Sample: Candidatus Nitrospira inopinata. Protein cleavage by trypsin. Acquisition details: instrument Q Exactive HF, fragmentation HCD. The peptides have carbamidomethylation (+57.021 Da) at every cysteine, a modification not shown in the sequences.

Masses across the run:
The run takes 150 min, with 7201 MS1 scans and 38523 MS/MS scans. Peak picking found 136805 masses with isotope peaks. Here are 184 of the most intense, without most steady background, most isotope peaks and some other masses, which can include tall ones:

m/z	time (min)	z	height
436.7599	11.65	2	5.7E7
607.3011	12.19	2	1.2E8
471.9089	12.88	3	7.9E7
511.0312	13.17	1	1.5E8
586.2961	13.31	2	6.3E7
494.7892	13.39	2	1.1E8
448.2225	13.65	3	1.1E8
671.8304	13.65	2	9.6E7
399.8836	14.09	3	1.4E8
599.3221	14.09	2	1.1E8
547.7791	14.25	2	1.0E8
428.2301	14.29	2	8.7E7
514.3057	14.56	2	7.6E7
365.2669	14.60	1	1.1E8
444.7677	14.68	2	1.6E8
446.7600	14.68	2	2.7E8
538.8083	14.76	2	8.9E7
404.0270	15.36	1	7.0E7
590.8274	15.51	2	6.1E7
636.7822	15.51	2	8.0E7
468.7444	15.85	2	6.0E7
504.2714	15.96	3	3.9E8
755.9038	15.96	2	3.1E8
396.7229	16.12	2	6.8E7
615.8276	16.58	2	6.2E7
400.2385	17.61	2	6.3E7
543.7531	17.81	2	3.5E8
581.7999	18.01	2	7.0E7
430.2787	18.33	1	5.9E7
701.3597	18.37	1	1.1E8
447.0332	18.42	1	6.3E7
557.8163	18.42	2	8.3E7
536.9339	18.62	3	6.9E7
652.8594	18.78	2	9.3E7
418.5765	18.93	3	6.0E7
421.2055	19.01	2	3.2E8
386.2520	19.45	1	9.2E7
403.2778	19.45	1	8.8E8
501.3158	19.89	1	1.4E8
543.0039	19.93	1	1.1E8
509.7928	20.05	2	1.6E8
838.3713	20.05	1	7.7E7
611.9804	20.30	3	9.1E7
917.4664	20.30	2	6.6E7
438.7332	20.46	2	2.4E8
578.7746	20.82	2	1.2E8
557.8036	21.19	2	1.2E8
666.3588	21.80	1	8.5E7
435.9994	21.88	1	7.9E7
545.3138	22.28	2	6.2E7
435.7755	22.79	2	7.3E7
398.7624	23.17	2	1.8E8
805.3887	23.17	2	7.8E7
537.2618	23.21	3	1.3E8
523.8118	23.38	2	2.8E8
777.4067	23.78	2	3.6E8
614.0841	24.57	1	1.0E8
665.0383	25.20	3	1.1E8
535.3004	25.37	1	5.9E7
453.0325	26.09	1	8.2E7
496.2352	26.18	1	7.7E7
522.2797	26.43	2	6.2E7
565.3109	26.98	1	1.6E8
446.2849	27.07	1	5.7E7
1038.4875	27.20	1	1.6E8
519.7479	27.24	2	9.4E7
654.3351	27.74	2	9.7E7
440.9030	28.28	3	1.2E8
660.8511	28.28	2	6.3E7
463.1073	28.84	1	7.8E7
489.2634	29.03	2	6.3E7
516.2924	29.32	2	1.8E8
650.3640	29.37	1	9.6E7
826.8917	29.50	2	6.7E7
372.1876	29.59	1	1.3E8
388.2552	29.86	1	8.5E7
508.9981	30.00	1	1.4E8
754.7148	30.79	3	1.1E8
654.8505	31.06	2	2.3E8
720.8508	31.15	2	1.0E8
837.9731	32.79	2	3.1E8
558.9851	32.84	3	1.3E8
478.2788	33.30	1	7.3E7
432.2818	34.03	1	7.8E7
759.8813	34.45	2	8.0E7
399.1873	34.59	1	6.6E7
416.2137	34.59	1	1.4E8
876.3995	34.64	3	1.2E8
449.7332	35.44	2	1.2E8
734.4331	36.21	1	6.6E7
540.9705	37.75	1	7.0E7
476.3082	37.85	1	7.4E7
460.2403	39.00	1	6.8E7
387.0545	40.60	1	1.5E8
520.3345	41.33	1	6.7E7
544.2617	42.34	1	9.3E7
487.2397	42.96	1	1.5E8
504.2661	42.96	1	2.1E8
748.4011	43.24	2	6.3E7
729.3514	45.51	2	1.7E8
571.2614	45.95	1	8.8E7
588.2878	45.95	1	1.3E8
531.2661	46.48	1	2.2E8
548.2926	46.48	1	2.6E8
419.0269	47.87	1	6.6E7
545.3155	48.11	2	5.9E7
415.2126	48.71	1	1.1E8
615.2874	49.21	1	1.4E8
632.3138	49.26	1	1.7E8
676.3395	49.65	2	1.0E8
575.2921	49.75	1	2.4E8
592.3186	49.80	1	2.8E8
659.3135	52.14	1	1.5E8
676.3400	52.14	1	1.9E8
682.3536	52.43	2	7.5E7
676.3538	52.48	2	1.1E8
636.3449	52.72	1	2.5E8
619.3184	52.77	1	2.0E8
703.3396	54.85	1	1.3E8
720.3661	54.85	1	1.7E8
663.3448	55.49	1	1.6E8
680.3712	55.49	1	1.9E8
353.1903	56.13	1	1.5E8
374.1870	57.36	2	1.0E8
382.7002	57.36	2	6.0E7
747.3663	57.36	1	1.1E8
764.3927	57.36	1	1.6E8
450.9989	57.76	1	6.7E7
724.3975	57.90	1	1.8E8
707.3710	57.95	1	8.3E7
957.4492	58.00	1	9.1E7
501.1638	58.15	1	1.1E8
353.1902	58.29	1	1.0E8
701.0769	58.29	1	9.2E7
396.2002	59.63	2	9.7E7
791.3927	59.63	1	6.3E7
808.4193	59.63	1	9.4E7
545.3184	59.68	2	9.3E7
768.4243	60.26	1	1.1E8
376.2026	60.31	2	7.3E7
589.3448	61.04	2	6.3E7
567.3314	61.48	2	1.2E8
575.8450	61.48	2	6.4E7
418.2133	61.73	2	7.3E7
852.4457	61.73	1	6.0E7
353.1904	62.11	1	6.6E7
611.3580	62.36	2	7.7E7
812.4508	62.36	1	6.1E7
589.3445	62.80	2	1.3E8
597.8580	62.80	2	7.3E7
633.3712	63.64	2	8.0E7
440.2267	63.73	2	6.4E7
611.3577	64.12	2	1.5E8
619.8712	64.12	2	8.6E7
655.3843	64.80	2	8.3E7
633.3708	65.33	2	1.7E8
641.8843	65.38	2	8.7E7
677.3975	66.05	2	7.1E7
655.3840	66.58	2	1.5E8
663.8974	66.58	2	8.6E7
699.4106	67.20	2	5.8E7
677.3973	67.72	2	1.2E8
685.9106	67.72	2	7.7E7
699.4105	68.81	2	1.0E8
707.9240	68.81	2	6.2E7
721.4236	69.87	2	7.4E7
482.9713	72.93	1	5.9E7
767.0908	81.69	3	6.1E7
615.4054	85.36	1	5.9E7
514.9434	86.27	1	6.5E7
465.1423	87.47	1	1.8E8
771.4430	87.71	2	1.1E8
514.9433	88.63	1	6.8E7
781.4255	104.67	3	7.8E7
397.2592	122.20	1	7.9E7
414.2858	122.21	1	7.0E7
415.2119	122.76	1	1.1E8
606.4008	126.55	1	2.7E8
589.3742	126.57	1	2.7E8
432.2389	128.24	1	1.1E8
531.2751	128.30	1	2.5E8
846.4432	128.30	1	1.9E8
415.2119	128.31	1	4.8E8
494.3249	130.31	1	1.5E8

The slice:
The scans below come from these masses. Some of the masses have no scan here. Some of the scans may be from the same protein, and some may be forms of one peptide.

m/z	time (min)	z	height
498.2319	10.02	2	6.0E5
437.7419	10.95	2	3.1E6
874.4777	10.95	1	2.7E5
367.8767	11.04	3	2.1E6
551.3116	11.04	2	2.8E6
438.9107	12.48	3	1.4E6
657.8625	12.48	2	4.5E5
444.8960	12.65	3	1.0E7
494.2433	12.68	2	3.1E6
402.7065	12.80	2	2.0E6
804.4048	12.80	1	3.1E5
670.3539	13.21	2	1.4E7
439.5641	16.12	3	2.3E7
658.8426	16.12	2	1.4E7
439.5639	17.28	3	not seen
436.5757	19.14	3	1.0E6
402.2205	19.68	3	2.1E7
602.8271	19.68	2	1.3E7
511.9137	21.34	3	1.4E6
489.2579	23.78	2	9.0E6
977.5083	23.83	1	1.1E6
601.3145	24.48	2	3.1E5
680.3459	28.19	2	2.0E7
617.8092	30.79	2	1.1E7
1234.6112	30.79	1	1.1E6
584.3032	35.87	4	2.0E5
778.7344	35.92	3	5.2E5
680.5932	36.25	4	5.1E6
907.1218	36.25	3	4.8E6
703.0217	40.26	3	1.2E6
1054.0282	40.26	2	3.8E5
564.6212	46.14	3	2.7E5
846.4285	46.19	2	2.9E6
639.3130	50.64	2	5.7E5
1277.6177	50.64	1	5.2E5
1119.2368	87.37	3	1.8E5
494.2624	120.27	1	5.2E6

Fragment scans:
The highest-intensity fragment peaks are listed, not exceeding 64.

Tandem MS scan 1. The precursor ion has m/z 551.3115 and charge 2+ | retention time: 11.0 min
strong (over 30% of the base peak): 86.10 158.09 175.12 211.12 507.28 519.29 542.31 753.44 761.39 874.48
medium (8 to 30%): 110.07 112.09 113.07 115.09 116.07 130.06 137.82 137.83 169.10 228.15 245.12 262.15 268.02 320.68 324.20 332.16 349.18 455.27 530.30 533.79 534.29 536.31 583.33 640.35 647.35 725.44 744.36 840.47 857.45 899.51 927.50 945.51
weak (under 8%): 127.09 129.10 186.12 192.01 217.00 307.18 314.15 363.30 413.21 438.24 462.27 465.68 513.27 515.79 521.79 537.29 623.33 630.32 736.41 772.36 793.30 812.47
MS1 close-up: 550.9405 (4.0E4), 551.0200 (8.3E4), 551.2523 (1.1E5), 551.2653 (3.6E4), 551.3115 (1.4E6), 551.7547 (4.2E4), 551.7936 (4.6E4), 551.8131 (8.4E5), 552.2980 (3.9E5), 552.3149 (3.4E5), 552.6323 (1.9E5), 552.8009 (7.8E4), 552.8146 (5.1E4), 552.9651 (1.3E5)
Possible identities:
#1 ARLNQGLSSR: almost certain
Identified fragments: 175.12 -> y1 | 262.15 -> y2 | 349.18 -> y3 | 462.27 -> y4 | 519.29 -> y5 | 647.35 -> y6 | 761.39 -> y7 | 874.48 -> y8 | 515.79 -> y9^2 | 228.15 -> b2 | 455.27 -> b4 | 583.33 -> b5 | 640.35 -> b6 | 320.68 -> b6^2 | 753.44 -> b7 | 840.47 -> b8 | 927.50 -> b9 | 158.09 -> y1-NH3 | 245.12 -> y2-NH3 | 332.16 -> y3-NH3 | 630.32 -> y6-NH3 | 744.36 -> y7-NH3 | 857.45 -> y8-NH3 | 507.28 -> y9-NH3^2 | 211.12 -> b2-NH3 | 324.20 -> b3-NH3 | 438.24 -> b4-NH3 | 623.33 -> b6-NH3 | 736.41 -> b7-NH3 | 725.44 -> a7 | 812.47 -> a8 | 899.51 -> a9 | 542.31 -> parent-H2O^2 | 413.21 -> internal LNQG | 86.10 -> immonium L/I | 112.09 -> immonium R-NH3

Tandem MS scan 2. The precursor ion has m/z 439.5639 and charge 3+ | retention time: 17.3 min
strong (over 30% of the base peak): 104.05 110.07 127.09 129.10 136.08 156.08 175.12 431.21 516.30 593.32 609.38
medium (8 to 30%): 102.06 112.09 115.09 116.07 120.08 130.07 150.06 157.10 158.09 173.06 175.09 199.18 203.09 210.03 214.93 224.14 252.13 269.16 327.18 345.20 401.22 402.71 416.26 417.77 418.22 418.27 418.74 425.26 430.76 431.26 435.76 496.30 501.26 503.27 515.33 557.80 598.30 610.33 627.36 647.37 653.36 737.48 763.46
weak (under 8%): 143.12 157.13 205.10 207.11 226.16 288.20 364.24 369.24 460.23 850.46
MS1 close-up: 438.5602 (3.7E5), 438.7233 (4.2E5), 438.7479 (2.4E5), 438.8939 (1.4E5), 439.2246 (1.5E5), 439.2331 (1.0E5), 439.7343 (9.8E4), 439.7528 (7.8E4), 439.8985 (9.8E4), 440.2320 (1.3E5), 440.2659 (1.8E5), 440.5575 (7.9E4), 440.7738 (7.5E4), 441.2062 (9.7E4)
Possible identities:
#1 MALAENRDLQR: almost certain
Identified fragments: 175.12 -> y1 | 416.26 -> y3 | 401.22 -> y6^2 | 501.26 -> y8^2 | 557.80 -> y9^2 | 593.32 -> y10^2 | 203.09 -> b2 | 158.09 -> y1-NH3 | 175.09 -> a2 | 102.06 -> immonium E | 104.05 -> immonium M | 112.09 -> immonium R-NH3

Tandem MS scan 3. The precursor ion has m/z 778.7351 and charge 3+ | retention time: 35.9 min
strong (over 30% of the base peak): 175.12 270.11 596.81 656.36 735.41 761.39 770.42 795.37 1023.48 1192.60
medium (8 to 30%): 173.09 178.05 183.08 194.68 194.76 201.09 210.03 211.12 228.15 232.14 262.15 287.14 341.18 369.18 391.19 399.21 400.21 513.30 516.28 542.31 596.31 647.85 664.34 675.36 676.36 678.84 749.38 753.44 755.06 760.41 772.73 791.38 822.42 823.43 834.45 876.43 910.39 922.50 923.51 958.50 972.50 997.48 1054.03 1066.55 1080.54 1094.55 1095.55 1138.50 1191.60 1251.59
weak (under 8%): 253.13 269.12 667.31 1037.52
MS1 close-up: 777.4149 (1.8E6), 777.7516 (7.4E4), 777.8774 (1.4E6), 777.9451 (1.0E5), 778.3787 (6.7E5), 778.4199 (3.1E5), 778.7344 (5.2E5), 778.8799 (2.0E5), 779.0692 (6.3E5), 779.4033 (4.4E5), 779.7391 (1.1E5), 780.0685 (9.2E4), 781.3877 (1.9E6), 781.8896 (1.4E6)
Compared with scan 1, this peptide measures about 1232.58 Da heavier. Shared peaks include scan 1's b2, b7 and y1.
Possible identities:
#1 ARLNQGLSSRLDLDQFESER: almost certain
Identified fragments: 175.12 -> y1 | 391.19 -> y3 | 667.31 -> y5 | 795.37 -> y6 | 910.39 -> y7 | 1023.48 -> y8 | 1138.50 -> y9 | 1251.59 -> y10 | 791.38 -> y13^2 | 876.43 -> y15^2 | 997.48 -> y17^2 | 1054.03 -> y18^2 | 755.06 -> y19^3 | 228.15 -> b2 | 753.44 -> b7 | 542.31 -> b10^2 | 656.36 -> b12^2 | 770.42 -> b14^2 | 834.45 -> b15^2 | 972.50 -> b17^2 | 1080.54 -> b19^2 | 287.14 -> y2-NH3 | 211.12 -> b2-NH3 | 647.85 -> b12-NH3^2 | 772.73 -> parent-H2O^3

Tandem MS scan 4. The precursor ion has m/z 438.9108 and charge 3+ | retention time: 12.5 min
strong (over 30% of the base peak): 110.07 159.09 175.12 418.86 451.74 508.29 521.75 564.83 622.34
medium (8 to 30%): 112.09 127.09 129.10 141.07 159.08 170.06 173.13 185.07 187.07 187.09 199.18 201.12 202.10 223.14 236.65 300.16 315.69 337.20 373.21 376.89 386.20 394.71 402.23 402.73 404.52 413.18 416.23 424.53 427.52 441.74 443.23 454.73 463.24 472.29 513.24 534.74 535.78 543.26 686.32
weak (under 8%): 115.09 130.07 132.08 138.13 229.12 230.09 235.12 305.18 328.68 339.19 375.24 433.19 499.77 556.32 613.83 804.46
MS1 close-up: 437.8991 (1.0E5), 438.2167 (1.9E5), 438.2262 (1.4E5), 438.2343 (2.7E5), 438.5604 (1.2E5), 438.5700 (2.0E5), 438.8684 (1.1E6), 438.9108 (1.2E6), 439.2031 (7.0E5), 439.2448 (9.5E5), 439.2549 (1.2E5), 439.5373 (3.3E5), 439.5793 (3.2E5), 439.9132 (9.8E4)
Possible identities:
#1 ADLLAKEENRR: almost certain
Identified fragments: 175.12 -> y1 | 223.14 -> y3^2 | 416.23 -> y6^2 | 451.74 -> y7^2 | 508.29 -> y8^2 | 339.19 -> y8^3 | 564.83 -> y9^2 | 376.89 -> y9^3 | 622.34 -> y10^2 | 187.07 -> b2 | 300.16 -> b3 | 686.32 -> y5-NH3 | 443.23 -> y7-NH3^2 | 499.77 -> y8-NH3^2 | 556.32 -> y9-NH3^2 | 613.83 -> y10-NH3^2 | 159.08 -> a2 | 112.09 -> immonium R-NH3

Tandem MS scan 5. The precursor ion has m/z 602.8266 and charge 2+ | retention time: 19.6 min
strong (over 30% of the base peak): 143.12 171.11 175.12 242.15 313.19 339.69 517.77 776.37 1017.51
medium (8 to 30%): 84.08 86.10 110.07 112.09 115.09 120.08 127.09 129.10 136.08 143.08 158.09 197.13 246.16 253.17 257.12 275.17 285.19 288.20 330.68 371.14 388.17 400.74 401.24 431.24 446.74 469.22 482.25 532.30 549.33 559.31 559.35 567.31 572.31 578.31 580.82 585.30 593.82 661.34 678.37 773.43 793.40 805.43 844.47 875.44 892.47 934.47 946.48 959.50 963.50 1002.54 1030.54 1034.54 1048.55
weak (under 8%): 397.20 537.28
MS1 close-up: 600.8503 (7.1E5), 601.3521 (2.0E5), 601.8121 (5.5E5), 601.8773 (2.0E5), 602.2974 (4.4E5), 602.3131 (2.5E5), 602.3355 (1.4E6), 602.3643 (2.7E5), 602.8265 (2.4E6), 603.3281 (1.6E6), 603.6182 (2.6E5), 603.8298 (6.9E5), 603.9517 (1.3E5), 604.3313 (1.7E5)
Possible identities:
#1 AVAAVDEFRAR: almost certain
Identified fragments: 175.12 -> y1 | 246.16 -> y2 | 549.33 -> y4 | 678.37 -> y5 | 339.69 -> y5^2 | 793.40 -> y6 | 397.20 -> y6^2 | 892.47 -> y7 | 446.74 -> y7^2 | 963.50 -> y8 | 482.25 -> y8^2 | 1034.54 -> y9 | 517.77 -> y9^2 | 567.31 -> y10^2 | 171.11 -> b2 | 242.15 -> b3 | 313.19 -> b4 | 959.50 -> b9 | 1030.54 -> b10 | 158.09 -> y1-NH3 | 532.30 -> y4-NH3 | 661.34 -> y5-NH3 | 330.68 -> y5-H2O^2 | 776.37 -> y6-NH3 | 875.44 -> y7-NH3 | 946.48 -> y8-NH3 | 1017.51 -> y9-NH3 | 143.12 -> a2 | 285.19 -> a4 | 1002.54 -> a10 | 593.82 -> parent-H2O^2 | 115.09 -> internal AA-CO | 143.08 -> internal AA | 112.09 -> immonium R-NH3 | 120.08 -> immonium F

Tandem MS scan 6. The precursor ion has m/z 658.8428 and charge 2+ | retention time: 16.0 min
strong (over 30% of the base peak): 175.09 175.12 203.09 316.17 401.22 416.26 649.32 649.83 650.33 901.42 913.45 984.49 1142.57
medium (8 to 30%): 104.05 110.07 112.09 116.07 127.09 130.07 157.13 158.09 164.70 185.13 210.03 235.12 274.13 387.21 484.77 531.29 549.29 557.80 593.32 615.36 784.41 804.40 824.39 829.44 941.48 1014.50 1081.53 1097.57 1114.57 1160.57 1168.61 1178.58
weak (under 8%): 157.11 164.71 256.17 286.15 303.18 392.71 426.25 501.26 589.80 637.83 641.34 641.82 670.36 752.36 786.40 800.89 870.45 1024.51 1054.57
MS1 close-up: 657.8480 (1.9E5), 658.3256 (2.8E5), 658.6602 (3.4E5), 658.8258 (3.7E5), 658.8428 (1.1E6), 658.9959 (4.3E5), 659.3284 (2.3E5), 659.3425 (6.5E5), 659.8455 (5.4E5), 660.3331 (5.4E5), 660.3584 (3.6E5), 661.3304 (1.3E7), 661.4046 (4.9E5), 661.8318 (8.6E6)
Same neutral mass as scan 2, at another charge. The peaks in common include scan 2's b2, y1, y3, y6^2, y8^2, y9^2 and y10^2.
Possible identities:
#1 MALAENRDLQR: almost certain
Identified fragments: 175.12 -> y1 | 303.18 -> y2 | 416.26 -> y3 | 531.29 -> y4 | 401.22 -> y6^2 | 501.26 -> y8^2 | 557.80 -> y9^2 | 593.32 -> y10^2 | 203.09 -> b2 | 316.17 -> b3 | 387.21 -> b4 | 786.40 -> b7 | 901.42 -> b8 | 1014.50 -> b9 | 1142.57 -> b10 | 157.11 -> y1-H2O | 158.09 -> y1-NH3 | 286.15 -> y2-NH3 | 670.36 -> y5-NH3 | 784.41 -> y6-NH3 | 392.71 -> y6-NH3^2 | 913.45 -> y7-NH3 | 984.49 -> y8-NH3 | 1097.57 -> y9-NH3 | 549.29 -> y9-NH3^2 | 1168.61 -> y10-NH3 | 175.09 -> a2 | 1114.57 -> a10 | 650.33 -> parent-NH3^2 | 157.13 -> internal AL-CO | 185.13 -> internal AL | 256.17 -> internal ALA | 104.05 -> immonium M | 112.09 -> immonium R-NH3

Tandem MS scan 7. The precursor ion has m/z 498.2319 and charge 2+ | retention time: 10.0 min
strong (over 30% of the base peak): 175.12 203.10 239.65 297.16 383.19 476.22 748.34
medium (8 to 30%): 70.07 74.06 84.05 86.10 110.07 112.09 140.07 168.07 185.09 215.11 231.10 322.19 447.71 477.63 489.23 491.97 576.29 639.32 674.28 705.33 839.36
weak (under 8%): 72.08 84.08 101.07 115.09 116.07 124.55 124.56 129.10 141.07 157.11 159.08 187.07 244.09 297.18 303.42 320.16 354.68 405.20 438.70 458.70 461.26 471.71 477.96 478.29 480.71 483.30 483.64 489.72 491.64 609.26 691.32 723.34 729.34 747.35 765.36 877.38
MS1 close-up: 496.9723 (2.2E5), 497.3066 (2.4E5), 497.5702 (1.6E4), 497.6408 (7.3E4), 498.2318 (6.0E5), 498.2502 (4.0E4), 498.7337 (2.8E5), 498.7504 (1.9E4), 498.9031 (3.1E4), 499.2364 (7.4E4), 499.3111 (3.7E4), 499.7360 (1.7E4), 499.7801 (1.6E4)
Possible identities:
#1 TEGDDRFR: almost certain
Identified fragments: 175.12 -> y1 | 322.19 -> y2 | 478.29 -> y3 | 297.16 -> y4^2 | 354.68 -> y5^2 | 765.36 -> y6 | 383.19 -> y6^2 | 447.71 -> y7^2 | 231.10 -> b2 | 674.28 -> b6 | 157.11 -> y1-H2O | 461.26 -> y3-NH3 | 576.29 -> y4-NH3 | 691.32 -> y5-NH3 | 747.35 -> y6-H2O | 748.34 -> y6-NH3 | 877.38 -> y7-NH3 | 438.70 -> y7-H2O^2 | 74.06 -> a1 | 203.10 -> a2 | 489.23 -> parent-H2O^2 | 489.72 -> parent-NH3^2 | 159.08 -> internal EG-CO | 187.07 -> internal EG | 84.05 -> immonium E-H2O | 112.09 -> immonium R-NH3

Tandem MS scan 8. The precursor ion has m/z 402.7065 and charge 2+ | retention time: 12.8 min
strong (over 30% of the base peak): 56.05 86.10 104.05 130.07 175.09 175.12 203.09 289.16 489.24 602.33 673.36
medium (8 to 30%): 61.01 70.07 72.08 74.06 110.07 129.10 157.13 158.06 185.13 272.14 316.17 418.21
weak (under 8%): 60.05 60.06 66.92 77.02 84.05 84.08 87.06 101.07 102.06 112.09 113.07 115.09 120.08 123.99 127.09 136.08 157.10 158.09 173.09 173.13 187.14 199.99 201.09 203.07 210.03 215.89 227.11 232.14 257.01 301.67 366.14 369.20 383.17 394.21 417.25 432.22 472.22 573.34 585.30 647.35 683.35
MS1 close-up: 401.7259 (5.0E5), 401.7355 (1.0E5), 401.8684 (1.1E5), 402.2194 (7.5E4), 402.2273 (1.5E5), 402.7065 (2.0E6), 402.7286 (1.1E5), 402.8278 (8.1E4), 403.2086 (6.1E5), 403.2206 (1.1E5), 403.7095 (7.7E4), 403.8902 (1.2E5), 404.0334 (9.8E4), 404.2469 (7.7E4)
Relative to scan 2, this peptide measures about 512.27 Da lighter. Shared peaks include scan 2's b2 and y1. Shifted by that mass, divided by the ion's charge: that scan's y9^2 to 301.67 (y5^2 here).
Possible identities:
#1 MALAENR: almost certain
Identified fragments: 175.12 -> y1 | 289.16 -> y2 | 418.21 -> y3 | 489.24 -> y4 | 602.33 -> y5 | 301.67 -> y5^2 | 673.36 -> y6 | 203.09 -> b2 | 316.17 -> b3 | 158.09 -> y1-NH3 | 272.14 -> y2-NH3 | 472.22 -> y4-NH3 | 585.30 -> y5-NH3 | 175.09 -> a2 | 157.13 -> internal AL-CO | 173.09 -> internal AE-CO | 185.13 -> internal AL | 201.09 -> internal AE | 84.05 -> immonium E-H2O | 86.10 -> immonium L/I | 87.06 -> immonium N | 102.06 -> immonium E | 104.05 -> immonium M | 112.09 -> immonium R-NH3

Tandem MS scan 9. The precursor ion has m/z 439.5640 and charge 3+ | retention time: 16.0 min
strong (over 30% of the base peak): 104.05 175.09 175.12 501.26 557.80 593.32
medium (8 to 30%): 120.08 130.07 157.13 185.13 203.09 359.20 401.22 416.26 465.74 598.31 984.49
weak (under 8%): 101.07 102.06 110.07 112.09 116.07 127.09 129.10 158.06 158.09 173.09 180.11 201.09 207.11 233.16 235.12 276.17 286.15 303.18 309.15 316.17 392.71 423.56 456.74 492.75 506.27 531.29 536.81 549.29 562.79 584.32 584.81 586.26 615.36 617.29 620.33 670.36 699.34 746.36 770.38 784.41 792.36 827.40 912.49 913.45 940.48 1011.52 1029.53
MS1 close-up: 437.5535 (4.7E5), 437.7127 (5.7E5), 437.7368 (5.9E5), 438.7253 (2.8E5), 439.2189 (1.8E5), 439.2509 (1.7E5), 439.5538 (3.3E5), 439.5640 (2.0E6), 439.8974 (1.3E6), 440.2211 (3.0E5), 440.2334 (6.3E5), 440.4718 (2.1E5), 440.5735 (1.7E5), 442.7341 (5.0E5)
The same precursor as scan 2. The peaks in common include scan 2's b2, y1, y3, y6^2, y8^2, y9^2 and y10^2.
Possible identities:
#1 MALAENRDLQR: almost certain
Identified fragments: 175.12 -> y1 | 303.18 -> y2 | 416.26 -> y3 | 531.29 -> y4 | 401.22 -> y6^2 | 465.74 -> y7^2 | 501.26 -> y8^2 | 557.80 -> y9^2 | 593.32 -> y10^2 | 203.09 -> b2 | 316.17 -> b3 | 158.09 -> y1-NH3 | 286.15 -> y2-NH3 | 670.36 -> y5-NH3 | 784.41 -> y6-NH3 | 392.71 -> y6-NH3^2 | 913.45 -> y7-NH3 | 456.74 -> y7-H2O^2 | 984.49 -> y8-NH3 | 492.75 -> y8-NH3^2 | 549.29 -> y9-NH3^2 | 584.32 -> y10-H2O^2 | 584.81 -> y10-NH3^2 | 175.09 -> a2 | 157.13 -> internal AL-CO | 173.09 -> internal AE-CO | 185.13 -> internal AL | 201.09 -> internal AE | 101.07 -> immonium Q | 102.06 -> immonium E | 104.05 -> immonium M | 112.09 -> immonium R-NH3

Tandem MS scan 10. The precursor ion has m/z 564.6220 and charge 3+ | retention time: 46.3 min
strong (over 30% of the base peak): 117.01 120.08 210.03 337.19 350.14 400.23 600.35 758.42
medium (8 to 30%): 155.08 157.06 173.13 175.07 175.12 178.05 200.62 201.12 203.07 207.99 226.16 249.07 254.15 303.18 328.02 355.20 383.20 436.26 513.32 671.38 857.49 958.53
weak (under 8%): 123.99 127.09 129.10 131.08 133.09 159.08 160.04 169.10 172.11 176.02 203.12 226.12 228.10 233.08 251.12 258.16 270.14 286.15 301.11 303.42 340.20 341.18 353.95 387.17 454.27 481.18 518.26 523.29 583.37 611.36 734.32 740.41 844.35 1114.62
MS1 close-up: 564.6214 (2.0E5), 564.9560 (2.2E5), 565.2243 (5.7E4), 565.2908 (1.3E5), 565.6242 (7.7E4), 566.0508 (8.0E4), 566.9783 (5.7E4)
Possible identities:
#1 SDFMPGVTVSASLPAGR: almost certain
Identified fragments: 175.12 -> y1 | 303.18 -> y3 | 400.23 -> y4 | 200.62 -> y4^2 | 513.32 -> y5 | 600.35 -> y6 | 671.38 -> y7 | 758.42 -> y8 | 857.49 -> y9 | 958.53 -> y10 | 1114.62 -> y12 | 203.07 -> b2 | 350.14 -> b3 | 481.18 -> b4 | 734.32 -> b7 | 286.15 -> y3-NH3 | 383.20 -> y4-NH3 | 740.41 -> y8-H2O | 175.07 -> a2 | 127.09 -> internal PG-CO | 131.08 -> internal SA-CO | 155.08 -> internal PG | 159.08 -> internal SA | 169.10 -> internal PA | 173.13 -> internal VT-CO | 201.12 -> internal VT | 226.12 -> internal PAG | 254.15 -> internal PGV | 355.20 -> internal PGVT | 454.27 -> internal PGVTV | 120.08 -> immonium F

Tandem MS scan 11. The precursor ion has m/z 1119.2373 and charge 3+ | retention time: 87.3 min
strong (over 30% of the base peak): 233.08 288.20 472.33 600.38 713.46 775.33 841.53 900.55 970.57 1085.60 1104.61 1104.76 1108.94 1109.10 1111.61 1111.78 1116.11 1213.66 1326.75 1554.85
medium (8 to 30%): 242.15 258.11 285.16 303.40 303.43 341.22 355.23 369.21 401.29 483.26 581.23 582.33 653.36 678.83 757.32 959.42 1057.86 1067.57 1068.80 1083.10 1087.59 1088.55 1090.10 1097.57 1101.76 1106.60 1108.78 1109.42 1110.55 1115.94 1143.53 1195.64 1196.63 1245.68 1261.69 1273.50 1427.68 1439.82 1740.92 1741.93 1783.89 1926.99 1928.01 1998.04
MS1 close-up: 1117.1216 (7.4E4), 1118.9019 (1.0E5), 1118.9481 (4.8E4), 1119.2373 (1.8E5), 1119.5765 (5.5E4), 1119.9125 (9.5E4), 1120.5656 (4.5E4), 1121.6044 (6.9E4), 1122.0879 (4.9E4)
Possible identities:
#1 MAEGSADLPSLANVAWWDLLQDEQLQALIR with an M+2 precursor: almost certain
Identified fragments: 288.20 -> y2 | 401.29 -> y3 | 472.33 -> y4 | 600.38 -> y5 | 713.46 -> y6 | 841.53 -> y7 | 970.57 -> y8 | 1085.60 -> y9 | 1213.66 -> y10 | 1326.75 -> y11 | 1439.82 -> y12 | 1554.85 -> y13 | 1740.92 -> y14 | 1926.99 -> y15 | 1998.04 -> y16 | 775.33 -> b8 | 959.42 -> b10 | 1143.53 -> b12 | 1427.68 -> b15 | 1067.57 -> y9-H2O | 1195.64 -> y10-H2O | 1196.63 -> y10-NH3 | 1097.57 -> y18-NH3^2 | 757.32 -> b8-H2O | 242.15 -> internal LQ | 258.11 -> internal EQ | 285.16 -> internal ANV | 355.23 -> internal LLQ | 369.21 -> internal PSLA | 483.26 -> internal PSLAN | 582.33 -> internal PSLANV | 1741.93 -> y14 iso1 | 1928.01 -> y15 iso1

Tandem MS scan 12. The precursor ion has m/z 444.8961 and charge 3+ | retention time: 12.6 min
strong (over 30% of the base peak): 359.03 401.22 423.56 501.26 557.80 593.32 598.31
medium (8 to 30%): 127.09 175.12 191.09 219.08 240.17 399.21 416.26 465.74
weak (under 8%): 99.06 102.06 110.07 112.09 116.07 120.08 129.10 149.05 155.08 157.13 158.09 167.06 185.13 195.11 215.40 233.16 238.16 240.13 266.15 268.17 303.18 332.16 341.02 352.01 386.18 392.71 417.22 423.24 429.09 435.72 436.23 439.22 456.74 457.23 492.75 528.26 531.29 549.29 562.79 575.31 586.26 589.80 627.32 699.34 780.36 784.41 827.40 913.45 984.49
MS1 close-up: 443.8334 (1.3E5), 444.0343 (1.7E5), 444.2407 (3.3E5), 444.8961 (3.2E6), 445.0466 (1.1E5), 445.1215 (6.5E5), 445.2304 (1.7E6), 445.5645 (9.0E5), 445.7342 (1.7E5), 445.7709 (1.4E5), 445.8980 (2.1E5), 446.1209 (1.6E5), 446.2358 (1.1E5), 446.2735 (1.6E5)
Against scan 6, this peptide measures about 16.00 Da heavier. Shared peaks include scan 6's y1, y2, y3, y4, y6^2, y8^2, y9^2 and y10^2. Shifted by that mass: that scan's b2 to 219.08, b3 to 332.16.
Possible identities:
#1 M[Oxidation]ALAENRDLQR: almost certain
Identified fragments: 175.12 -> y1 | 303.18 -> y2 | 416.26 -> y3 | 531.29 -> y4 | 266.15 -> y4^2 | 401.22 -> y6^2 | 465.74 -> y7^2 | 501.26 -> y8^2 | 557.80 -> y9^2 | 593.32 -> y10^2 | 219.08 -> b2 | 332.16 -> b3 | 158.09 -> y1-NH3 | 784.41 -> y6-NH3 | 392.71 -> y6-NH3^2 | 913.45 -> y7-NH3 | 456.74 -> y7-H2O^2 | 457.23 -> y7-NH3^2 | 984.49 -> y8-NH3 | 492.75 -> y8-NH3^2 | 549.29 -> y9-NH3^2 | 155.08 -> b2-CH4SO | 268.17 -> b3-CH4SO | 191.09 -> a2 | 423.56 -> parent-CH4SO^3 | 439.22 -> parent-NH3^3 | 157.13 -> internal AL-CO | 185.13 -> internal AL | 386.18 -> internal NRD | 102.06 -> immonium E | 112.09 -> immonium R-NH3

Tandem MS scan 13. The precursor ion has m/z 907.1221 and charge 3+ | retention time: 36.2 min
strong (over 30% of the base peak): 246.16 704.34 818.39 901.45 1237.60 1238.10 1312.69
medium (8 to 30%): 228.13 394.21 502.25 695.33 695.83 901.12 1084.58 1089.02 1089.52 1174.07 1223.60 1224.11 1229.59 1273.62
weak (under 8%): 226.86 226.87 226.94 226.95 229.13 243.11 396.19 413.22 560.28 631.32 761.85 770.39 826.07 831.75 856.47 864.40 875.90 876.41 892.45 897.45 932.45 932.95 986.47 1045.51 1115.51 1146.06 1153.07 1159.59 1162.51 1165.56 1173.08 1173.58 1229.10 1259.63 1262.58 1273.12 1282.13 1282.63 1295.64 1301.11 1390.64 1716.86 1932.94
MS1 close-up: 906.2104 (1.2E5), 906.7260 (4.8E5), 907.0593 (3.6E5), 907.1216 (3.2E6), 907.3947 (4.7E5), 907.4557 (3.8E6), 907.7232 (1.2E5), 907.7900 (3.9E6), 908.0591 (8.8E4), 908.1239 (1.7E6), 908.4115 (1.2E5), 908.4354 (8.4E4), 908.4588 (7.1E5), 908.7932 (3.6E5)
Possible identities:
#1 LNQGLSSRLDLDQFESERANAEAR: almost certain
Identified fragments: 246.16 -> y2 | 560.28 -> y5 | 631.32 -> y6 | 394.21 -> y7^2 | 502.25 -> y9^2 | 704.34 -> y12^2 | 761.85 -> y13^2 | 818.39 -> y14^2 | 875.90 -> y15^2 | 932.45 -> y16^2 | 228.13 -> b2 | 413.22 -> b4 | 856.47 -> b8 | 1084.58 -> b10 | 1312.69 -> b12 | 1716.86 -> b15 | 1932.94 -> b17 | 1173.08 -> b21^2 | 1237.60 -> b22^2 | 1273.12 -> b23^2 | 229.13 -> y2-NH3 | 770.39 -> y7-NH3 | 986.47 -> y9-NH3 | 1115.51 -> y10-NH3 | 1262.58 -> y11-NH3 | 1390.64 -> y12-NH3 | 695.33 -> y12-H2O^2 | 695.83 -> y12-NH3^2 | 1089.02 -> y19-NH3^2 | 1173.58 -> y21-H2O^2 | 1174.07 -> y21-NH3^2 | 1238.10 -> y22-NH3^2 | 396.19 -> b4-NH3 | 1229.10 -> b22-NH3^2 | 901.12 -> parent-H2O^3 | 901.45 -> parent-NH3^3 | 243.11 -> internal NQ | 876.41 -> y15^2 iso1 | 932.95 -> y16^2 iso1 | 1089.52 -> y19-NH3^2 iso1 | 1229.59 -> b22-NH3^2 iso1 | 1273.62 -> b23^2 iso1

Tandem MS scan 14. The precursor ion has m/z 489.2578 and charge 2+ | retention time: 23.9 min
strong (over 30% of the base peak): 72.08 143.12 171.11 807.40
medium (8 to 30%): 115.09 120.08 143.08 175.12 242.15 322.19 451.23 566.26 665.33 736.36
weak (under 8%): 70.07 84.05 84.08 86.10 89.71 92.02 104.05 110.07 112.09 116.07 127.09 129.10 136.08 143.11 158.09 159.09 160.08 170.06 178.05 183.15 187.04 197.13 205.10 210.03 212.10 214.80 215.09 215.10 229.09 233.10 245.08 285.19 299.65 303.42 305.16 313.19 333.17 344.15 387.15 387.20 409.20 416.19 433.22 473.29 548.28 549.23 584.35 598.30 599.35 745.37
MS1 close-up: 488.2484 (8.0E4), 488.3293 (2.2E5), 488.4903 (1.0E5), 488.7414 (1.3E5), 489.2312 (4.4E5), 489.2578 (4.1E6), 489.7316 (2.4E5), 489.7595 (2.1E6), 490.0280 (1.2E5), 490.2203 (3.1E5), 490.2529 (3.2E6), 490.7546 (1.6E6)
Compared with scan 5, this peptide measures about 227.14 Da lighter. Shared peaks include that scan's b2, b3, b4 and y1. Moved by the same mass, divided by the ion's charge: scan 5's y4 to 322.19 (y2 here), y5 to 451.23 (y3 here), y6 to 566.26 (y4 here), y7 to 665.33 (y5 here), y7^2 to 333.17 (y5^2 here).
Possible identities:
#1 AVAAVDEFR: almost certain
Identified fragments: 175.12 -> y1 | 322.19 -> y2 | 451.23 -> y3 | 566.26 -> y4 | 665.33 -> y5 | 333.17 -> y5^2 | 736.36 -> y6 | 807.40 -> y7 | 171.11 -> b2 | 242.15 -> b3 | 313.19 -> b4 | 158.09 -> y1-NH3 | 305.16 -> y2-NH3 | 433.22 -> y3-H2O | 549.23 -> y4-NH3 | 143.12 -> a2 | 285.19 -> a4 | 115.09 -> internal AA-CO | 143.08 -> internal AA | 215.10 -> internal VD | 245.08 -> internal DE | 344.15 -> internal VDE | 72.08 -> immonium V | 84.05 -> immonium E-H2O | 112.09 -> immonium R-NH3 | 120.08 -> immonium F

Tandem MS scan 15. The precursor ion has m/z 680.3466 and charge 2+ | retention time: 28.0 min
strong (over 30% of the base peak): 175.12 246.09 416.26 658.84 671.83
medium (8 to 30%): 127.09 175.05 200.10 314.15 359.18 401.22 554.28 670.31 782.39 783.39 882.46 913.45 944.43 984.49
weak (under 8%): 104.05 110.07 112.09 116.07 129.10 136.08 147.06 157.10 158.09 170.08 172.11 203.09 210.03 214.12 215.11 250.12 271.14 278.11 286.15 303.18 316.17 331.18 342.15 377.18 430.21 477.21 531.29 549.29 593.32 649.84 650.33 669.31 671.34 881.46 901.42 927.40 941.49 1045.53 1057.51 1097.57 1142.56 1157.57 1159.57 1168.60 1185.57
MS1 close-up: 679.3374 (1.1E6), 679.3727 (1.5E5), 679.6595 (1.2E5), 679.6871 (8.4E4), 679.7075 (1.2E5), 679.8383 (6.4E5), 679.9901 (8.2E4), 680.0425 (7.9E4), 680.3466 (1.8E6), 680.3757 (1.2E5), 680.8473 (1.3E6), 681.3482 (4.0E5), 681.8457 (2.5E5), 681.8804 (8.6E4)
Against scan 6, the neutral mass is about 43.01 Da heavier. The peaks in common include scan 6's y1, y2, y3, y4, y6^2 and y10^2. Shifted by that mass: scan 6's b2 to 246.09, b3 to 359.18, b4 to 430.21, b8 to 944.43, b9 to 1057.51.
Possible identities:
#1 [Carbamyl]-MALAENRDLQR: highly likely
Identified fragments: 175.12 -> y1 | 303.18 -> y2 | 416.26 -> y3 | 531.29 -> y4 | 401.22 -> y6^2 | 593.32 -> y10^2 | 175.05 -> b1 | 246.09 -> b2 | 359.18 -> b3 | 430.21 -> b4 | 944.43 -> b8 | 1057.51 -> b9 | 1185.57 -> b10 | 158.09 -> y1-NH3 | 286.15 -> y2-NH3 | 913.45 -> y7-NH3 | 984.49 -> y8-NH3 | 1097.57 -> y9-NH3 | 549.29 -> y9-NH3^2 | 1168.60 -> y10-NH3 | 927.40 -> b8-NH3 | 147.06 -> a1 | 331.18 -> a3 | 1157.57 -> a10 | 671.34 -> parent-H2O^2 | 671.83 -> parent-NH3^2 | 104.05 -> immonium M | 112.09 -> immonium R-NH3

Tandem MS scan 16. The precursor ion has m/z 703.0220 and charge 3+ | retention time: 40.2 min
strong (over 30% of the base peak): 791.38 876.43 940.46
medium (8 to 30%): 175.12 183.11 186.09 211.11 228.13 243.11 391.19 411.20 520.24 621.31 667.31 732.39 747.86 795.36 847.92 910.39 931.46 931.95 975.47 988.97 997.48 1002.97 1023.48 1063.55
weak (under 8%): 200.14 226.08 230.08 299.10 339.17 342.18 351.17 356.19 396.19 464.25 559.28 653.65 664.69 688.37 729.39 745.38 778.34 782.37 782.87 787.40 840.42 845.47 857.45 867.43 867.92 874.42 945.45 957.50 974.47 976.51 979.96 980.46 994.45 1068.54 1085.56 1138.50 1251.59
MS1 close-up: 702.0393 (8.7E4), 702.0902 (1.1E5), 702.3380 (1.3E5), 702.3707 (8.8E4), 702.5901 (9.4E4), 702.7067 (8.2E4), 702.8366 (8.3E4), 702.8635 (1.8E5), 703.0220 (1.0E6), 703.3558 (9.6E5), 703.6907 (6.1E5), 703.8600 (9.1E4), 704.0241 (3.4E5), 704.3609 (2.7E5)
Against scan 3, the neutral mass is about 227.14 Da lighter. Shared peaks include that scan's y6, y7, y8, y9, y10, y13^2, y15^2 and y17^2. Moved by the same mass, divided by the ion's charge: that scan's y18^2 to 940.46 (y16^2 here).
Possible identities:
#1 LNQGLSSRLDLDQFESER: almost certain
Identified fragments: 175.12 -> y1 | 391.19 -> y3 | 520.24 -> y4 | 667.31 -> y5 | 795.36 -> y6 | 910.39 -> y7 | 1023.48 -> y8 | 1138.50 -> y9 | 1251.59 -> y10 | 747.86 -> y12^2 | 791.38 -> y13^2 | 847.92 -> y14^2 | 876.43 -> y15^2 | 940.46 -> y16^2 | 997.48 -> y17^2 | 228.13 -> b2 | 356.19 -> b3 | 778.34 -> y6-NH3 | 782.37 -> y13-H2O^2 | 782.87 -> y13-NH3^2 | 867.43 -> y15-H2O^2 | 867.92 -> y15-NH3^2 | 931.46 -> y16-H2O^2 | 931.95 -> y16-NH3^2 | 988.97 -> y17-NH3^2 | 211.11 -> b2-NH3 | 339.17 -> b3-NH3 | 396.19 -> b4-NH3 | 200.14 -> a2 | 186.09 -> internal QG | 243.11 -> internal NQ

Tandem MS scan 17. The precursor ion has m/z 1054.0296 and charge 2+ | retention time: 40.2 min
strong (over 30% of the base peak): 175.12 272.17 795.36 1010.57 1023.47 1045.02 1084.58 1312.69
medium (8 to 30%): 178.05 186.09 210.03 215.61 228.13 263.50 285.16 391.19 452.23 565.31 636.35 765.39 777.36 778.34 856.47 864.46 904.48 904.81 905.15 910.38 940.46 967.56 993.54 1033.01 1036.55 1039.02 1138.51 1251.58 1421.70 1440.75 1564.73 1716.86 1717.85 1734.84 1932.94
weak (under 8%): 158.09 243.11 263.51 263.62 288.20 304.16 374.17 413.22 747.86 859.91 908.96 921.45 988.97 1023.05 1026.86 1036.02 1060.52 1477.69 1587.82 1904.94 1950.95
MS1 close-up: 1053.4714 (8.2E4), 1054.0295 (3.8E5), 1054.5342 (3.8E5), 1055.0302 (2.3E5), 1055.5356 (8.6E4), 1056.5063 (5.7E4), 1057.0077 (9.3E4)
Same neutral mass as scan 16, at another charge and at about the same time. Shared peaks include that scan's y1, y3, y6, y8, y9, y10, y12^2 and y16^2.
Possible identities:
#1 LNQGLSSRLDLDQFESER: almost certain
Identified fragments: 175.12 -> y1 | 304.16 -> y2 | 391.19 -> y3 | 795.36 -> y6 | 1023.47 -> y8 | 1138.51 -> y9 | 1251.58 -> y10 | 747.86 -> y12^2 | 940.46 -> y16^2 | 228.13 -> b2 | 413.22 -> b4 | 856.47 -> b8 | 1084.58 -> b10 | 1312.69 -> b12 | 1440.75 -> b13 | 1587.82 -> b14 | 1716.86 -> b15 | 1932.94 -> b17 | 158.09 -> y1-NH3 | 374.17 -> y3-NH3 | 777.36 -> y6-H2O | 778.34 -> y6-NH3 | 1477.69 -> y12-NH3 | 1564.73 -> y13-NH3 | 1734.84 -> y15-NH3 | 988.97 -> y17-NH3^2 | 1904.94 -> a17 | 1045.02 -> parent-H2O^2 | 186.09 -> internal QG | 243.11 -> internal NQ

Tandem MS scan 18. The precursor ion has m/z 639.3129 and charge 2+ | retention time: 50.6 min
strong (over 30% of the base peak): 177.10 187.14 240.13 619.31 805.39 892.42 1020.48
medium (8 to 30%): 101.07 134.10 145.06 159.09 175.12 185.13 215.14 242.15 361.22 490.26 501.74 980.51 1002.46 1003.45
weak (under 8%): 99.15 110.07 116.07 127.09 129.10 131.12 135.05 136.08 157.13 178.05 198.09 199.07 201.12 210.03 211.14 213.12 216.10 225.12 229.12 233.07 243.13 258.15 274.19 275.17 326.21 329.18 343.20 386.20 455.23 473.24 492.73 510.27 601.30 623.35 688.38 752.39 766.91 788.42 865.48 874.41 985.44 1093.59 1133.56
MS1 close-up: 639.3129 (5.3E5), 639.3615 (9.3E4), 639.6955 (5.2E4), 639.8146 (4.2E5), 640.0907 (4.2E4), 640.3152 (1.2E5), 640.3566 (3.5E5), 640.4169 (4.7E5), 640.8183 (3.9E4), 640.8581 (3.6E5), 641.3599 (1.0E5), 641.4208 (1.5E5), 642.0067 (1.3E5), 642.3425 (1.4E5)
Possible identities:
#1 [Carbamyl]-TLQSWEESVR: highly likely
Identified fragments: 175.12 -> y1 | 274.19 -> y2 | 361.22 -> y3 | 490.26 -> y4 | 619.31 -> y5 | 805.39 -> y6 | 892.42 -> y7 | 1020.48 -> y8 | 1133.56 -> y9 | 145.06 -> b1 | 258.15 -> b2 | 386.20 -> b3 | 473.24 -> b4 | 601.30 -> y5-H2O | 874.41 -> y7-H2O | 1002.46 -> y8-H2O | 1003.45 -> y8-NH3 | 501.74 -> y8-H2O^2 | 240.13 -> b2-H2O | 455.23 -> b4-H2O | 198.09 -> internal QS-H2O | 216.10 -> internal QS | 242.15 -> internal LQ | 329.18 -> internal LQS | 101.07 -> immonium Q | 159.09 -> immonium W

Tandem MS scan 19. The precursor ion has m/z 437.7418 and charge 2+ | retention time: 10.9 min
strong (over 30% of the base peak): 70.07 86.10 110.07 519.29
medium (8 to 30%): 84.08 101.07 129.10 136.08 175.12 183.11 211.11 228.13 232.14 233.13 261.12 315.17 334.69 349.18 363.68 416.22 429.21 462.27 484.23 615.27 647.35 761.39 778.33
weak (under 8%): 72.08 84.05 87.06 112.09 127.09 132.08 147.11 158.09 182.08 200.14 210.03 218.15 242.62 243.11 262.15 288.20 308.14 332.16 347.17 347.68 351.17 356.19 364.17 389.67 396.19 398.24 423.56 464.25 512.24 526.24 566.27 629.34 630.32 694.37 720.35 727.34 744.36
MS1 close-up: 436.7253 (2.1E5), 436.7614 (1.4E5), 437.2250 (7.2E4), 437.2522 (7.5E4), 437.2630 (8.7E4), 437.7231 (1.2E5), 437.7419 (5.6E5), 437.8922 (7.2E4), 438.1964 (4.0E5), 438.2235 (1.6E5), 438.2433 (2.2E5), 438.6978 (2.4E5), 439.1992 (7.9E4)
Against scan 1, this peptide measures about 227.14 Da lighter. The peaks in common include that scan's y1, y2, y3, y4, y5, y6 and y7. Shifted by that mass: that scan's b4 to 228.13 (b2 here), b5 to 356.19 (b3 here).
Possible identities:
#1 LNQGLSSR: almost certain
Identified fragments: 175.12 -> y1 | 262.15 -> y2 | 349.18 -> y3 | 462.27 -> y4 | 519.29 -> y5 | 647.35 -> y6 | 761.39 -> y7 | 228.13 -> b2 | 356.19 -> b3 | 158.09 -> y1-NH3 | 332.16 -> y3-NH3 | 629.34 -> y6-H2O | 630.32 -> y6-NH3 | 315.17 -> y6-H2O^2 | 744.36 -> y7-NH3 | 211.11 -> b2-NH3 | 396.19 -> b4-NH3 | 200.14 -> a2 | 243.11 -> internal NQ | 84.05 -> immonium Q-NH3 | 86.10 -> immonium L/I | 87.06 -> immonium N | 101.07 -> immonium Q | 112.09 -> immonium R-NH3

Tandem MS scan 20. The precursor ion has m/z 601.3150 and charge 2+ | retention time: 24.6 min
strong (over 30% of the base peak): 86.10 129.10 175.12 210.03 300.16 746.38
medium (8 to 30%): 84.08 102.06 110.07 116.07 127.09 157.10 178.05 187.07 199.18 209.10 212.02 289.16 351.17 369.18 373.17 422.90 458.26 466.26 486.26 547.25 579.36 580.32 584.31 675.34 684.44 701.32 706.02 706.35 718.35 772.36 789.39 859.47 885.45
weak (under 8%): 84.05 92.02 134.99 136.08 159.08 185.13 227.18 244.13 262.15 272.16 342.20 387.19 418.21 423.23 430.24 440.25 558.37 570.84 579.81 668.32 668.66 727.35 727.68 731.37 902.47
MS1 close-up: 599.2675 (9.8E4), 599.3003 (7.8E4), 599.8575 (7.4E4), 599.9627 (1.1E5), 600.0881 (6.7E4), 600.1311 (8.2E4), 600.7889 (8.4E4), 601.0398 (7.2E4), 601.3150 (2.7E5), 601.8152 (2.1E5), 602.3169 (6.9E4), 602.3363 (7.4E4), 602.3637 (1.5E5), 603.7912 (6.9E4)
Compared with scan 4, this peptide measures about 113.10 Da lighter. Shared peaks include scan 4's b2, b3 and y1.
Possible identities:
#1 ADLLAK[Carbamyl]EENR: highly likely
Identified fragments: 175.12 -> y1 | 289.16 -> y2 | 418.21 -> y3 | 547.25 -> y4 | 718.35 -> y5 | 789.39 -> y6 | 902.47 -> y7 | 187.07 -> b2 | 300.16 -> b3 | 701.32 -> y5-NH3 | 351.17 -> y5-NH3^2 | 772.36 -> y6-NH3 | 885.45 -> y7-NH3 | 159.08 -> a2 | 272.16 -> a3 | 342.20 -> internal DLL | 84.05 -> immonium E-H2O | 86.10 -> immonium L/I | 102.06 -> immonium E

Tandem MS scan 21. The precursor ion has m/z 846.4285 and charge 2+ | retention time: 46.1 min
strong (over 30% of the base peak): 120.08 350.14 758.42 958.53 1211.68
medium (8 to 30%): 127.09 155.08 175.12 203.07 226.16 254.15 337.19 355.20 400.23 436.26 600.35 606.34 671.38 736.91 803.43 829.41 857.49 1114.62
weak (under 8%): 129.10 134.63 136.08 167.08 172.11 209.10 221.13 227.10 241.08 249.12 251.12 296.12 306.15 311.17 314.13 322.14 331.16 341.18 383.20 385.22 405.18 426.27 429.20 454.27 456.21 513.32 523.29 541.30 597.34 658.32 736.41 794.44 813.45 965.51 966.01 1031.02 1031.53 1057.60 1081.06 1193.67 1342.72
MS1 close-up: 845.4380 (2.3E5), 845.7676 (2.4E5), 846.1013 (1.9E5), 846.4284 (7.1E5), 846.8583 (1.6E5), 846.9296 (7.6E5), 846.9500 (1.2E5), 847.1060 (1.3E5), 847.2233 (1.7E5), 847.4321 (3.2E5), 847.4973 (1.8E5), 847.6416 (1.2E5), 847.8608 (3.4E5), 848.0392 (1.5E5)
The same neutral mass as scan 10, at another charge and at about the same time. The peaks in common include scan 10's y4, y5, y6, y7, y8, y9, y10 and y12.
Possible identities:
#1 SDFMPGVTVSASLPAGR: almost certain
Identified fragments: 175.12 -> y1 | 400.23 -> y4 | 513.32 -> y5 | 600.35 -> y6 | 671.38 -> y7 | 758.42 -> y8 | 857.49 -> y9 | 958.53 -> y10 | 1057.60 -> y11 | 1114.62 -> y12 | 1211.68 -> y13 | 606.34 -> y13^2 | 1342.72 -> y14 | 203.07 -> b2 | 350.14 -> b3 | 383.20 -> y4-NH3 | 1193.67 -> y13-H2O | 597.34 -> y13-H2O^2 | 322.14 -> a3 | 127.09 -> internal PG-CO | 155.08 -> internal PG | 254.15 -> internal PGV | 355.20 -> internal PGVT | 454.27 -> internal PGVTV | 541.30 -> internal PGVTVS | 120.08 -> immonium F

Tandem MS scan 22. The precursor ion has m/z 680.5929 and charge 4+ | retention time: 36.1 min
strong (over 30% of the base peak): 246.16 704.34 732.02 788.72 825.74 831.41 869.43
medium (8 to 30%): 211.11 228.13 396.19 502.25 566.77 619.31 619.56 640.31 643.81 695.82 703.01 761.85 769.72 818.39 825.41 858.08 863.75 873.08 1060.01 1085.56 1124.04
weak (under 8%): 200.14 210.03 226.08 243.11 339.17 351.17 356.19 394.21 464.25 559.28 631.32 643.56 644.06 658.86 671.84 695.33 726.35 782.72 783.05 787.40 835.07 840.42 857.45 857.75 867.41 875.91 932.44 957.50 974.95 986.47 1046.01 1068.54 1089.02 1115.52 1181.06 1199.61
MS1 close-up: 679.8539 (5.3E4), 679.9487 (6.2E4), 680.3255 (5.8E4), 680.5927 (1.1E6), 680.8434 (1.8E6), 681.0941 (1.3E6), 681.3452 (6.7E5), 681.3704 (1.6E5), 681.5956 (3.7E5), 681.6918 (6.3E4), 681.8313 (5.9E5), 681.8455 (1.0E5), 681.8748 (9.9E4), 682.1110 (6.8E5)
The same neutral mass as scan 13, in a different charge state and at about the same time. Shared peaks include that scan's y6, y7^2, y9^2, y12^2, y13^2, y14^2, y15^2 and y16^2.
Possible identities:
#1 LNQGLSSRLDLDQFESERANAEAR: almost certain
Identified fragments: 246.16 -> y2 | 631.32 -> y6 | 394.21 -> y7^2 | 502.25 -> y9^2 | 566.77 -> y10^2 | 640.31 -> y11^2 | 704.34 -> y12^2 | 761.85 -> y13^2 | 818.39 -> y14^2 | 875.91 -> y15^2 | 932.44 -> y16^2 | 703.01 -> y18^3 | 732.02 -> y19^3 | 769.72 -> y20^3 | 788.72 -> y21^3 | 831.41 -> y22^3 | 869.43 -> y23^3 | 228.13 -> b2 | 356.19 -> b3 | 825.41 -> b22^3 | 986.47 -> y9-NH3 | 1115.52 -> y10-NH3 | 695.33 -> y12-H2O^2 | 695.82 -> y12-NH3^2 | 1089.02 -> y19-NH3^2 | 211.11 -> b2-NH3 | 339.17 -> b3-NH3 | 396.19 -> b4-NH3 | 200.14 -> a2 | 243.11 -> internal NQ

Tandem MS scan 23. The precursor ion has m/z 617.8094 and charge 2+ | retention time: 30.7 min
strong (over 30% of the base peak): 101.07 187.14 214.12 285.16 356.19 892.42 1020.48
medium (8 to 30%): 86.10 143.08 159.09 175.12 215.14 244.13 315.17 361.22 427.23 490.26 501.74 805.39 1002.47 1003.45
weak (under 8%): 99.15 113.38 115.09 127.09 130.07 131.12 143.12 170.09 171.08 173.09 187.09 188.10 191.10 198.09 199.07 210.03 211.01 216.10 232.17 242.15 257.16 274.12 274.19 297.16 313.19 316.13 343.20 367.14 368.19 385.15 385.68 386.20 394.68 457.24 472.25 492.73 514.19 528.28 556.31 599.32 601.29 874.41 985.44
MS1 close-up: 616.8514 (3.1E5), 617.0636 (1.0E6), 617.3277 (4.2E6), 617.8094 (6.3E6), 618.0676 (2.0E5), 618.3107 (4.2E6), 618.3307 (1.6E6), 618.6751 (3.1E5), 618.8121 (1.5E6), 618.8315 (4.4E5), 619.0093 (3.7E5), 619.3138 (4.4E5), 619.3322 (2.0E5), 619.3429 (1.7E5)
Against scan 18, the neutral mass is about 43.01 Da lighter. Recurring here: scan 18's y1, y2, y3, y4, y6, y7 and y8. Shifted by that mass: scan 18's b2 to 215.14, b3 to 343.20.
Possible identities:
#1 TLQSWEESVR: almost certain
Identified fragments: 175.12 -> y1 | 274.19 -> y2 | 361.22 -> y3 | 490.26 -> y4 | 805.39 -> y6 | 892.42 -> y7 | 1020.48 -> y8 | 215.14 -> b2 | 343.20 -> b3 | 257.16 -> y2-NH3 | 472.25 -> y4-H2O | 601.29 -> y5-H2O | 394.68 -> y6-NH3^2 | 1002.47 -> y8-H2O | 1003.45 -> y8-NH3 | 501.74 -> y8-H2O^2 | 187.14 -> a2 | 188.10 -> internal QS-CO | 198.09 -> internal QS-H2O | 216.10 -> internal QS | 242.15 -> internal LQ | 274.12 -> internal SW | 316.13 -> internal WE | 86.10 -> immonium L/I | 101.07 -> immonium Q | 159.09 -> immonium W

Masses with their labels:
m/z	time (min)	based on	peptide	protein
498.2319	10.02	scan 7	TEGDDRFR	oprM
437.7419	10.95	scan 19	LNQGLSSR	oprM
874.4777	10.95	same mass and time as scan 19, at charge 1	LNQGLSSR	oprM
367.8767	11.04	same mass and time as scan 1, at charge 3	ARLNQGLSSR	oprM
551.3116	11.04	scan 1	ARLNQGLSSR	oprM
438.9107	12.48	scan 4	ADLLAKEENRR	oprM
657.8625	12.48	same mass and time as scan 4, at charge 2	ADLLAKEENRR	oprM
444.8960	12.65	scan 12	M[Oxidation]ALAENRDLQR	oprM
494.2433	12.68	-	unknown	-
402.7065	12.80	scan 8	MALAENR	oprM
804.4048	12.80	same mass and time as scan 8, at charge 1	MALAENR	oprM
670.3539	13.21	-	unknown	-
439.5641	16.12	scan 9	MALAENRDLQR	oprM
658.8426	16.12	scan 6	MALAENRDLQR	oprM
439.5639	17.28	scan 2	MALAENRDLQR	oprM
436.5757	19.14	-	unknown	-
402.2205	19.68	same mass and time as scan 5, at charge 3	AVAAVDEFRAR	oprM
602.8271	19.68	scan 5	AVAAVDEFRAR	oprM
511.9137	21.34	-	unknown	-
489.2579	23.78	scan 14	AVAAVDEFR	oprM
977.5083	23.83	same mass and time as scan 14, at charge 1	AVAAVDEFR	oprM
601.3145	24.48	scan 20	ADLLAK[Carbamyl]EENR	oprM
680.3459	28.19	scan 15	[Carbamyl]-MALAENRDLQR	oprM
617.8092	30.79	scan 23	TLQSWEESVR	oprM
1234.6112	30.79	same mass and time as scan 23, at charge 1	TLQSWEESVR	oprM
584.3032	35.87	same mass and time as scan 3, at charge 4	ARLNQGLSSRLDLDQFESER	oprM
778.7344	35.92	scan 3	ARLNQGLSSRLDLDQFESER	oprM
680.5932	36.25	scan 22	LNQGLSSRLDLDQFESERANAEAR	oprM
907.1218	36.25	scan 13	LNQGLSSRLDLDQFESERANAEAR	oprM
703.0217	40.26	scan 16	LNQGLSSRLDLDQFESER	oprM
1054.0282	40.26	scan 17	LNQGLSSRLDLDQFESER	oprM
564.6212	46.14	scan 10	SDFMPGVTVSASLPAGR	oprM
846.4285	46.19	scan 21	SDFMPGVTVSASLPAGR	oprM
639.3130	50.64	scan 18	[Carbamyl]-TLQSWEESVR	oprM
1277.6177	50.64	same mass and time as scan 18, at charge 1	[Carbamyl]-TLQSWEESVR	oprM
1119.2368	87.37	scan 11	MAEGSADLPSLANVAWWDLLQDEQLQALIR with an M+2 precursor	oprM
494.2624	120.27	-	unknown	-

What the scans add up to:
- Scans 1, 2, 3, 4, 5, 6, 7, 8, 9, 10, 11, 12, 13, 14, 15, 16, 17, 18, 19, 20, 21, 22 and 23: 15 peptides of Outer membrane protein OprM (oprM, A0A0S4KS28, Candidatus Nitrospira). These scans cover residues 27-86, 92-108, 148-158, 188-197 and 201-226 of its 472 residues.